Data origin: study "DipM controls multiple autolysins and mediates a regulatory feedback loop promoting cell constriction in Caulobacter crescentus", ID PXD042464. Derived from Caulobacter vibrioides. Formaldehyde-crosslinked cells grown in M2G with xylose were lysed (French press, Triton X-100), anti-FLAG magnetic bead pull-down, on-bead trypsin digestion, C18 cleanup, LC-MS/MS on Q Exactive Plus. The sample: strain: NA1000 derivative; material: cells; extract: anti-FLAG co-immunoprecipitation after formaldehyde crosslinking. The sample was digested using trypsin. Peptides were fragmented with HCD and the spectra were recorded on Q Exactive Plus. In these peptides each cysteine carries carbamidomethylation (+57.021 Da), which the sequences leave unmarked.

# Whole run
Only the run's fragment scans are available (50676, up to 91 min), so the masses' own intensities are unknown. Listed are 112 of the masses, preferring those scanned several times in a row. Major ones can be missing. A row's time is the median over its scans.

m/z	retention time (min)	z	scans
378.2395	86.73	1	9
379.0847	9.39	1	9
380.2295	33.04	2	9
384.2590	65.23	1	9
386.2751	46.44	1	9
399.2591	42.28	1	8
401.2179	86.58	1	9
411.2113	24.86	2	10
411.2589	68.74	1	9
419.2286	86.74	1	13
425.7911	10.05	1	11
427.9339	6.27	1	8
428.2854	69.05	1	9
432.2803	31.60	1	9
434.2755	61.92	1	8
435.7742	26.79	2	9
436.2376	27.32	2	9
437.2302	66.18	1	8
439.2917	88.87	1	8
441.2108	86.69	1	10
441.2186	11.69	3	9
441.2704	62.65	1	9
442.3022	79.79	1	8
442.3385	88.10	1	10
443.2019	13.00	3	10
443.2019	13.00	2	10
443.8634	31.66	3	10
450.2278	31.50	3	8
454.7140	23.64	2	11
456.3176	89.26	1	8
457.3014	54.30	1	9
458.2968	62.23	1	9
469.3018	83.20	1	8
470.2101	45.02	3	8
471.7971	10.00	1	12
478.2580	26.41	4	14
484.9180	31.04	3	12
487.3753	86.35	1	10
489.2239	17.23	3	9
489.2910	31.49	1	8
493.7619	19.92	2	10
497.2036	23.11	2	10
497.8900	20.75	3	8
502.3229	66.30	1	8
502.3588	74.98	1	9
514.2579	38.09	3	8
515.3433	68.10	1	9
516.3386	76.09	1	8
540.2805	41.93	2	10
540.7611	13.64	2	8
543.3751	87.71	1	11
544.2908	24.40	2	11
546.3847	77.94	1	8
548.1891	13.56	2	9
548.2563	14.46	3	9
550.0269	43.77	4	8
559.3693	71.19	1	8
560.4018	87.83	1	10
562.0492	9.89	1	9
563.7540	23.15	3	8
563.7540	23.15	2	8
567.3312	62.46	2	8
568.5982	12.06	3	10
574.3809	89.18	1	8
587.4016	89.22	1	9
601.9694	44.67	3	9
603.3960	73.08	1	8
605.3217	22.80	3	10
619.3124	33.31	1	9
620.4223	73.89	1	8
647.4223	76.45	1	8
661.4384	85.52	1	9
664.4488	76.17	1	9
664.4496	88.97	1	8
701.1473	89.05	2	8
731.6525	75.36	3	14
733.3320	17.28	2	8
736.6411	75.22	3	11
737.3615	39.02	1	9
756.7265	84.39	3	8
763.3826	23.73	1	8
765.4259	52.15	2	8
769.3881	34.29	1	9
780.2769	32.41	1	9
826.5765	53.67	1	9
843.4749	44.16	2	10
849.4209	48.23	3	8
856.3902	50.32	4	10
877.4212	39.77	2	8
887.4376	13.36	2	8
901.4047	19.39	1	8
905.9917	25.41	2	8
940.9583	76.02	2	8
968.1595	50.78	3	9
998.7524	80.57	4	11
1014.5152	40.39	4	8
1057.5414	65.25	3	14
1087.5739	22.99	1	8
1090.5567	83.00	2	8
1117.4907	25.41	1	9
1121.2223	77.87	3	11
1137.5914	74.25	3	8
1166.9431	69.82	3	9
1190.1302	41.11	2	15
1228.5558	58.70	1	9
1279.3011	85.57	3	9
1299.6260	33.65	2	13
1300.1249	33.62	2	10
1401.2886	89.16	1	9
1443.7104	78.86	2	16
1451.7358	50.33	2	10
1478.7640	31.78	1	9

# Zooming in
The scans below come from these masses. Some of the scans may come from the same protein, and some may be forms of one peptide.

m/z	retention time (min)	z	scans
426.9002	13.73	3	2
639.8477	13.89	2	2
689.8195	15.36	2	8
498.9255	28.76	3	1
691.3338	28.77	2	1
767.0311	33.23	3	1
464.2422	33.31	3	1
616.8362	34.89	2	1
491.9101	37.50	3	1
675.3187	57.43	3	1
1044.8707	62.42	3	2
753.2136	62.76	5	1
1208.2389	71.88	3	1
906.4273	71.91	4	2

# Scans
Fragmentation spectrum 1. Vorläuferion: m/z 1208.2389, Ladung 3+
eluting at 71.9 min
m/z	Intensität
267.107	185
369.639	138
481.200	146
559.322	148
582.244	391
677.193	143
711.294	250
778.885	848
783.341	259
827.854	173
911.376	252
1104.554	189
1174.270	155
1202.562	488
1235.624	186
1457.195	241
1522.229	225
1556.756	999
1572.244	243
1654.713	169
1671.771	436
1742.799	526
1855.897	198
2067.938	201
Interpretation: VDEHTEAEEEAETLALLADPSHMQMSELELVR
Certainty: fairly high
Source protein: DNA-directed RNA polymerase subunit omega (rpoZ, B8H618)
Peak labels: internal EH at 267.107; b4 at 481.200; b5 at 582.244; b6 at 711.294; y13++ at 778.885; b14-H2O++ at 783.341; b15++ at 827.854; b8 at 911.376; y9 at 1104.554; p-NH3+++ at 1202.562; y10 at 1235.624; y13 at 1556.756; b15 at 1654.713; y14 at 1671.771; y15 at 1742.799; y16 at 1855.897

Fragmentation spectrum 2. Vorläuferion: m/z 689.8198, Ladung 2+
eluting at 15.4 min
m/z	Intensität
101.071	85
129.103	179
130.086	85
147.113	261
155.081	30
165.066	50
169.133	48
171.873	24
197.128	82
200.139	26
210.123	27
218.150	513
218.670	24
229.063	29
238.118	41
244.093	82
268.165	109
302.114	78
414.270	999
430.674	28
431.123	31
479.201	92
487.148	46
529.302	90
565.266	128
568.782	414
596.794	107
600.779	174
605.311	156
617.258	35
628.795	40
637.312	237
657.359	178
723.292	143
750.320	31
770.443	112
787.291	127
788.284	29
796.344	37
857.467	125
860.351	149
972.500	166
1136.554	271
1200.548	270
Interpretation: no reliable match

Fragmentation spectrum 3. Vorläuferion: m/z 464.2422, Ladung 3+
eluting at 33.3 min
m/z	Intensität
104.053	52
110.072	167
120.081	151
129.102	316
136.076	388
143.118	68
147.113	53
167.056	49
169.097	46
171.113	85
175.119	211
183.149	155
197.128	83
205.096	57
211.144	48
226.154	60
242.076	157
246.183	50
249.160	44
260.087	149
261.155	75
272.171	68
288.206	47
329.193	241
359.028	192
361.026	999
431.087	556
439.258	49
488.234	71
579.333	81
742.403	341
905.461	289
Interpretation: LGSDLYYLHGPR
Certainty: high
Source protein: Alpha-1,2-mannosidase (CCNA_00610, A0A0H3C5V0)
Peak labels: immonium H at 110.072; immonium Y at 136.076; a2 at 143.118; b2 at 171.113; y1 at 175.119; internal GSD-H2O at 242.076; internal GSD at 260.087; y2 at 272.171; y3 at 329.193; y5 at 579.333; y6 at 742.403; y7 at 905.461

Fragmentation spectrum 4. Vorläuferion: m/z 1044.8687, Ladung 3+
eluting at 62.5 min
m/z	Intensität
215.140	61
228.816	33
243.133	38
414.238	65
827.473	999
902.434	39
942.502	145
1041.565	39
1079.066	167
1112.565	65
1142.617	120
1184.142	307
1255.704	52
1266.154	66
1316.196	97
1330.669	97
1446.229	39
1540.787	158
Interpretation: LEDGSTYPIPGRLEFSDITVDPGTGAVGLR
Certainty: fairly high
Source protein: Periplasmic multidrug efflux lipoprotein (CCNA_00851, A0A0H3C5Q7)
Peak labels: a2 at 215.140; b2 at 243.133; y9++ at 414.238; y9 at 827.473; y10 at 942.502; y11 at 1041.565; y21++ at 1079.066; y12 at 1142.617; y23++ at 1184.142; y13 at 1255.704; y25++ at 1316.196

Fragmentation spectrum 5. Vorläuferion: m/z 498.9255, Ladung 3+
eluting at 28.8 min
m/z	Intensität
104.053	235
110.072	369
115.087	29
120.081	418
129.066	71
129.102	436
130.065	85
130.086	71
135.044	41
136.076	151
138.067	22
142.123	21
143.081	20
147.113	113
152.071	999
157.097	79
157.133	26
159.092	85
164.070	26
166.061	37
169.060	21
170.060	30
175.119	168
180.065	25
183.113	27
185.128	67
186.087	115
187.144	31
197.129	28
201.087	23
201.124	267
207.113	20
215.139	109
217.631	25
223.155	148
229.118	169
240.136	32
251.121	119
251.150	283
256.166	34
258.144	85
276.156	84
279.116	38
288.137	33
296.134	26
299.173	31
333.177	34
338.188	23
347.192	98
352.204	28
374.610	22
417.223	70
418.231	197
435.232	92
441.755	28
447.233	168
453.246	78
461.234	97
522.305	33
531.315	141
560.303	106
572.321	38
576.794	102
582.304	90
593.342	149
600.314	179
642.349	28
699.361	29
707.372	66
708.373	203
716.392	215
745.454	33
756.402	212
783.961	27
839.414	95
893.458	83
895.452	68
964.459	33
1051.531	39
Interpretation: VEITSAHYAAIYR picked at isotope +1
Certainty: fairly high
Source protein: Alpha-1,2-mannosidase (CCNA_00610, A0A0H3C5V0)
Peak labels: immonium H at 110.072; immonium Y at 136.076; y1 at 175.119; a2 at 201.124; b2 at 229.118; internal AAI at 256.166; internal SAH at 296.134; y2 at 338.188; y7++ at 447.233; y4 at 522.305; y10++ at 576.794; y5 at 593.342; y6 at 756.402; y7 at 893.458; y9 at 1051.531

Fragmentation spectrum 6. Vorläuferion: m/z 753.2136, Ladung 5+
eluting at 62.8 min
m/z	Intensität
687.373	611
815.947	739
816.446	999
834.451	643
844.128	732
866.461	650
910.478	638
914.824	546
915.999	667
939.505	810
Interpretation: GPEPRPVTLGQTVGDKWLVTSGLNAGDKVIVEGLMK
Certainty: low
Source protein: Periplasmic multidrug efflux lipoprotein (CCNA_00851, A0A0H3C5Q7), if the peptide is right
Peak labels: y13++ at 687.373; y16++ at 815.947; b8-H2O at 816.446; b8 at 834.451; y17++ at 866.461; y18++ at 915.999

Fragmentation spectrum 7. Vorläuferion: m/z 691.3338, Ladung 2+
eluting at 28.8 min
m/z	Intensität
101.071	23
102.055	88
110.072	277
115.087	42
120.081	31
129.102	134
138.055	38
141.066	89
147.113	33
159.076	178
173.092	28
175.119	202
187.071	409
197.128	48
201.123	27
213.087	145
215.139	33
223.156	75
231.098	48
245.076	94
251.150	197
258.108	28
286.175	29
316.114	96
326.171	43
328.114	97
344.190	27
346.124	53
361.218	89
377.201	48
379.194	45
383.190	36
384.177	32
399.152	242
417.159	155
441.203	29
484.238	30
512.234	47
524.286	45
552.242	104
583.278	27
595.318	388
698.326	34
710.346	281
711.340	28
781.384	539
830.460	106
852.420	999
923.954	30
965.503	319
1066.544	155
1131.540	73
Interpretation: ADETLAADAYSVR
Certainty: high
Source protein: Alpha-1,2-mannosidase (CCNA_00610, A0A0H3C5V0)
Peak labels: immonium E at 102.055; a2 at 159.076; y1 at 175.119; b2 at 187.071; internal TL-H2O at 197.128; internal ET-H2O at 213.087; internal TL at 215.139; internal ET at 231.098; internal DE at 245.076; internal AAD at 258.108; internal TLA at 286.175; b3 at 316.114; internal DET-H2O at 328.114; y3-NH3 at 344.190; internal DET at 346.124; y3 at 361.218; b4-H2O at 399.152; b4 at 417.159; b5-H2O at 512.234; y4 at 524.286; b6-H2O at 583.278; y5 at 595.318; y6 at 710.346; y7 at 781.384; y8 at 852.420; y9 at 965.503; y10 at 1066.544

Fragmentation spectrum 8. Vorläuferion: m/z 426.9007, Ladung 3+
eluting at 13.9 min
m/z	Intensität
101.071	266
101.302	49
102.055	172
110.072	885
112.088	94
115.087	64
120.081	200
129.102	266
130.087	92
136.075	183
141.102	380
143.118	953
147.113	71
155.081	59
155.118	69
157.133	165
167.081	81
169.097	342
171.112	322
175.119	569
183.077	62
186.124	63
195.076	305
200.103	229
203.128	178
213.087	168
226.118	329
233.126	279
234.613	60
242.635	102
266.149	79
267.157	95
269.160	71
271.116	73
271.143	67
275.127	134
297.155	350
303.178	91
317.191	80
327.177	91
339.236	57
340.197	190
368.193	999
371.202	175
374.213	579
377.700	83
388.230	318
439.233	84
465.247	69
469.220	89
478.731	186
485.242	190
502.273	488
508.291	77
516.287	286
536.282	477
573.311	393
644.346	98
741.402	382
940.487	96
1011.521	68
Interpretation: AVPAGAAPAAQAQR
Certainty: high
Source protein: Periplasmic multidrug efflux lipoprotein (CCNA_00851, A0A0H3C5Q7)
Peak labels: immonium Q at 101.071; immonium R-NH3 at 112.088; a2 at 143.118; b2 at 171.112; y1 at 175.119; internal AGA at 200.103; internal PAG at 226.118; internal PAGA at 297.155; y2 at 303.178; internal PAAQ at 368.193; y7++ at 371.202; y3 at 374.213; internal PAGAAP at 465.247; y4-NH3 at 485.242; y4 at 502.273; y5 at 573.311; y6 at 644.346; y7 at 741.402; y10 at 940.487; y11 at 1011.521

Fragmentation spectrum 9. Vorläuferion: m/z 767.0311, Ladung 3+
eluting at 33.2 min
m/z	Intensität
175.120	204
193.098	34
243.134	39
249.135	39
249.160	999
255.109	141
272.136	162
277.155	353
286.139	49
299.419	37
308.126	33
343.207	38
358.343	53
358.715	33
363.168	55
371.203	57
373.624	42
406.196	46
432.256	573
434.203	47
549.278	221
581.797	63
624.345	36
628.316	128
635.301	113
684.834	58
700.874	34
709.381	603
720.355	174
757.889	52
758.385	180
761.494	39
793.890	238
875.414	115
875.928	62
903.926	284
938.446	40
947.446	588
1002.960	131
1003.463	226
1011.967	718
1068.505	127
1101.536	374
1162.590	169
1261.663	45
Interpretation: YLESGYFAVGDRSPEPNNQR
Certainty: high
Source protein: Alpha-1,2-mannosidase (CCNA_00610, A0A0H3C5V0)
Peak labels: y1 at 175.120; internal LE at 243.134; a2 at 249.160; b2 at 277.155; internal SGY at 308.126; b3 at 406.196; y9++ at 549.278; y5 at 628.316; y11++ at 635.301; y12++ at 684.834; y13++ at 720.355; y14++ at 793.890; y15++ at 875.414; y16++ at 903.926; y17-H2O++ at 938.446; y17++ at 947.446; y18-H2O++ at 1002.960; y18-NH3++ at 1003.463; y18++ at 1011.967; y19++ at 1068.505
Probable co-eluting peptide: DRVPGVSFAGDGSLR, charge 2, m/z 766.89; its peaks: b2 at 272.136; b3 at 371.203; y4 at 432.256; b6 at 624.345; b11 at 1101.536; y12 at 1162.590

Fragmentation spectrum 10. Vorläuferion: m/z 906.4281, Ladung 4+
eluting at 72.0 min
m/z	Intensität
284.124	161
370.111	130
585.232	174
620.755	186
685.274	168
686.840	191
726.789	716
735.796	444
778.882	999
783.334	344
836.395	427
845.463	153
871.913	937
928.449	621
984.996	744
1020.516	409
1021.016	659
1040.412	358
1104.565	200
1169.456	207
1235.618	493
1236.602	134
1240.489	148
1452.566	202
The same neutral mass as scan 1, at another charge and at about the same time. The peaks in common include scan 1's y9, y10 and y13++.
Interpretation: VDEHTEAEEEAETLALLADPSHMQMSELELVR
Certainty: fairly high
Source protein: DNA-directed RNA polymerase subunit omega (rpoZ, B8H618)
Peak labels: internal ADP at 284.124; b10++ at 585.232; b11++ at 620.755; b12++ at 685.274; y11++ at 686.840; b13-H2O++ at 726.789; b13++ at 735.796; y13++ at 778.882; b14-H2O++ at 783.334; y14++ at 836.395; y7 at 845.463; y15++ at 871.913; y16++ at 928.449; y17++ at 984.996; y18++ at 1020.516; y18++ iso1 at 1021.016; b9 at 1040.412; y9 at 1104.565; b10 at 1169.456; y10 at 1235.618; b11 at 1240.489; b13-H2O at 1452.566

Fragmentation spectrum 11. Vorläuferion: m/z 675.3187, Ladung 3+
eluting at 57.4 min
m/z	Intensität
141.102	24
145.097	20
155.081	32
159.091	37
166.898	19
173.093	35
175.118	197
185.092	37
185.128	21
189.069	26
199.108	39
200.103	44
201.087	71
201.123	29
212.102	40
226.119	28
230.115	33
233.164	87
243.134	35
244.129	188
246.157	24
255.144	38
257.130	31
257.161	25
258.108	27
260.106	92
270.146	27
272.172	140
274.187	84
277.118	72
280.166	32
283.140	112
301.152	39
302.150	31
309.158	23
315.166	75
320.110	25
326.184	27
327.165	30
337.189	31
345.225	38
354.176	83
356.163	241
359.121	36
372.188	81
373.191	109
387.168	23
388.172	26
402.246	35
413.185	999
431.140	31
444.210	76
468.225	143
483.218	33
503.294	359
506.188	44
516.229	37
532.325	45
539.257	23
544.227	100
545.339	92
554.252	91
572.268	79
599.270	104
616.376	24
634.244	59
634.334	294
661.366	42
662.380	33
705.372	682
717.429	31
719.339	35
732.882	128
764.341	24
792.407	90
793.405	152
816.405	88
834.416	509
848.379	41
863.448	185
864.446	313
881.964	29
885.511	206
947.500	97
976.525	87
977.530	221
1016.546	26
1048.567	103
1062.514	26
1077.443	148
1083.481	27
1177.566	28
Interpretation: SGVAEGAFENDLEAMTQVR
Certainty: high
Source protein: Propionyl-CoA carboxylase beta chain (CCNA_02054, A0A0H3CB02)
Peak labels: y1 at 175.118; b3-H2O at 226.119; b3 at 244.129; y2-NH3 at 257.161; internal AEG at 258.108; y2 at 274.187; y5-NH3++ at 309.158; b4 at 315.166; internal END at 359.121; y3 at 402.246; b5 at 444.210; b6-H2O at 483.218; y4 at 503.294; internal FEND at 506.188; b7-H2O at 554.252; b7 at 572.268; y5 at 634.334; y6 at 705.372; b8 at 719.339; y7-H2O at 816.405; y7 at 834.416; b9 at 848.379; y8 at 947.500; y9 at 1062.514; b11 at 1077.443
Probable co-eluting peptide: AGATAIAMEFIPR, charge 2, m/z 674.36; its peaks: b3 at 200.103; y2 at 272.172; b4 at 301.152; b5 at 372.188; y4 at 532.325; y5 at 661.366; y6 at 792.407; y7 at 863.448; y8 at 976.525

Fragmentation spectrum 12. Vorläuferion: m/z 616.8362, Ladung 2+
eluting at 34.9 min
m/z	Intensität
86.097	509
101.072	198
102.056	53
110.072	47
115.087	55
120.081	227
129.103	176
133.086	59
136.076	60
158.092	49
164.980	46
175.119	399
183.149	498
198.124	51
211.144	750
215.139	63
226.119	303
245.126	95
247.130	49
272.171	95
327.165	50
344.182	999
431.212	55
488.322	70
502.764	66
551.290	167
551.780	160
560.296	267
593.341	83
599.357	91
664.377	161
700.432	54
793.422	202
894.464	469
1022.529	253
Interpretation: LPQTEAGLTFR
Certainty: high
Source protein: Surface-adhesin protein E-like domain-containing protein (CCNA_02160, A0A0H3C957)
Peak labels: immonium L/I at 86.097; immonium Q at 101.072; immonium E at 102.056; immonium F at 120.081; y1-NH3 at 158.092; y1 at 175.119; a2 at 183.149; internal PQ-CO at 198.124; b2 at 211.144; internal LT at 215.139; internal PQ at 226.119; internal PQT at 327.165; y9-H2O++ at 502.764; y10-NH3++ at 551.780; y10++ at 560.296; y5 at 593.341; y6 at 664.377; y7 at 793.422; y8 at 894.464; y9 at 1022.529

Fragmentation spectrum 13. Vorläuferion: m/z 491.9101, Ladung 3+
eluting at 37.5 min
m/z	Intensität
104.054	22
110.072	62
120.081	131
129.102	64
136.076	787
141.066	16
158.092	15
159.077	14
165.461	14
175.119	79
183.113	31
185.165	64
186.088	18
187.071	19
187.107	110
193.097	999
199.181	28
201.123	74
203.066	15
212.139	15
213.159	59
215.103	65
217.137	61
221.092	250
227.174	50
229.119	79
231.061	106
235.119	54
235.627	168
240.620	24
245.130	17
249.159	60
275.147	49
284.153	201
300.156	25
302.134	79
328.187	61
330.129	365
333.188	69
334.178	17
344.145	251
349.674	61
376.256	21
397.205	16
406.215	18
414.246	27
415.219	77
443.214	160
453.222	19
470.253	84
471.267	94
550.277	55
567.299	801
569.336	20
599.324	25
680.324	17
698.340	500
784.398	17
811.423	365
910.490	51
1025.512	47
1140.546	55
Interpretation: GYIDDVIMPHGTR
Certainty: high
Source protein: Propionyl-CoA carboxylase beta chain (CCNA_02054, A0A0H3CB02)
Peak labels: immonium M at 104.054; immonium H at 110.072; immonium Y at 136.076; internal GT-H2O at 141.066; y1-NH3 at 158.092; internal GT at 159.077; y1 at 175.119; internal VI-CO at 185.165; internal DV-CO at 187.107; a2 at 193.097; internal ID-CO at 201.123; internal DD-CO at 203.066; internal VI at 213.159; internal DV at 215.103; internal IM-CO at 217.137; b2 at 221.092; internal ID at 229.119; internal DD at 231.061; internal PH at 235.119; y4++ at 235.627; internal IM at 245.130; y5-H2O++ at 275.147; y5++ at 284.153; internal DVI at 328.187; internal DDV at 330.129; y3 at 333.188; b3 at 334.178; internal IDD at 344.145; y6++ at 349.674; y7++ at 406.215; internal IDDV at 443.214; y4-NH3 at 453.222; y5-NH3 at 550.277; y5 at 567.299; y6-H2O at 680.324; y6 at 698.340; y7 at 811.423; y8 at 910.490; y9 at 1025.512; y10 at 1140.546
Probable co-eluting peptide: ADILLYGQQGPAAR, charge 3, m/z 491.60; its peaks: b2 at 187.071; b3 at 300.156; y4 at 414.246; y5 at 471.267; y6 at 599.324

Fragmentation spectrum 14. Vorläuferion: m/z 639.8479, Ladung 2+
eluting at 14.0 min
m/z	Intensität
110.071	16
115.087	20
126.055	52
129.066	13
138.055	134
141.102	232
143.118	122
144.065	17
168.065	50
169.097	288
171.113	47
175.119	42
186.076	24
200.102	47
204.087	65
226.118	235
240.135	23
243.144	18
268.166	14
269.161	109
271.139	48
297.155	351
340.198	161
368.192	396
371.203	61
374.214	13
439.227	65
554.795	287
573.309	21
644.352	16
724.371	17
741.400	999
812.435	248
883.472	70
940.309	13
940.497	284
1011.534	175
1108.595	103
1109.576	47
The same neutral mass as scan 8, at another charge and at about the same time. The peaks in common include that scan's y1, y3, y5, y6, y7, y7++, y10 and y11.
Interpretation: AVPAGAAPAAQAQR
Certainty: high
Source protein: Periplasmic multidrug efflux lipoprotein (CCNA_00851, A0A0H3C5Q7)
Peak labels: internal AG at 129.066; internal PA-CO at 141.102; a2 at 143.118; internal PA at 169.097; b2 at 171.113; y1 at 175.119; internal AQ at 200.102; internal PAG at 226.118; internal AAP at 240.135; b3 at 268.166; internal AAQ at 271.139; internal PAGA at 297.155; internal PAAQ at 368.192; y7++ at 371.203; y3 at 374.214; internal PAAQA at 439.227; y12++ at 554.795; y5 at 573.309; y6 at 644.352; y7-NH3 at 724.371; y7 at 741.400; y8 at 812.435; y9 at 883.472; y10 at 940.497; y11 at 1011.534; y12 at 1108.595

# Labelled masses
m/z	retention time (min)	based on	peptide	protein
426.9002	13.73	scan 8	AVPAGAAPAAQAQR	Periplasmic multidrug efflux lipoprotein (A0A0H3C5Q7)
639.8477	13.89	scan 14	AVPAGAAPAAQAQR	Periplasmic multidrug efflux lipoprotein (A0A0H3C5Q7)
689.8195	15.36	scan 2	unassigned	-
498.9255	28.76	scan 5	VEITSAHYAAIYR picked at isotope +1	Alpha-1,2-mannosidase (A0A0H3C5V0)
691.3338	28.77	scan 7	ADETLAADAYSVR	Alpha-1,2-mannosidase (A0A0H3C5V0)
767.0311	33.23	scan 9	YLESGYFAVGDRSPEPNNQR	Alpha-1,2-mannosidase (A0A0H3C5V0)
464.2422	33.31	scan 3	LGSDLYYLHGPR	Alpha-1,2-mannosidase (A0A0H3C5V0)
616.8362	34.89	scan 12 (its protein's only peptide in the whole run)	LPQTEAGLTFR	Surface-adhesin protein E-like domain-containing protein (A0A0H3C957) (rests on one peptide)
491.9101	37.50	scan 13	GYIDDVIMPHGTR	Propionyl-CoA carboxylase beta chain (A0A0H3CB02)
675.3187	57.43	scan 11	SGVAEGAFENDLEAMTQVR	Propionyl-CoA carboxylase beta chain (A0A0H3CB02)
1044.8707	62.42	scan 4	LEDGSTYPIPGRLEFSDITVDPGTGAVGLR	Periplasmic multidrug efflux lipoprotein (A0A0H3C5Q7)
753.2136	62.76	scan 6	GPEPRPVTLGQTVGDKWLVTSGLNAGDKVIVEGLMK (uncertain)	Periplasmic multidrug efflux lipoprotein (A0A0H3C5Q7), if the peptide is right
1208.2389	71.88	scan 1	VDEHTEAEEEAETLALLADPSHMQMSELELVR	rpoZ
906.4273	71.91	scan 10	VDEHTEAEEEAETLALLADPSHMQMSELELVR	rpoZ

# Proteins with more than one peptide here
- Scans 3, 5, 7 and 9: 4 peptides of Alpha-1,2-mannosidase (CCNA_00610, A0A0H3C5V0). These scans cover residues 128-140, 148-160, 449-468 and 658-669 of its 867 residues.
- Scans 4, 8 and 14: 2 peptides of Periplasmic multidrug efflux lipoprotein (CCNA_00851, A0A0H3C5Q7). These scans cover residues 249-278 and 375-388 of its 388 residues. Scan 6 may belong here too.
- Scans 11 and 13: 2 peptides of Propionyl-CoA carboxylase beta chain (CCNA_02054, A0A0H3CB02). These scans cover residues 221-239 and 471-483 of its 510 residues.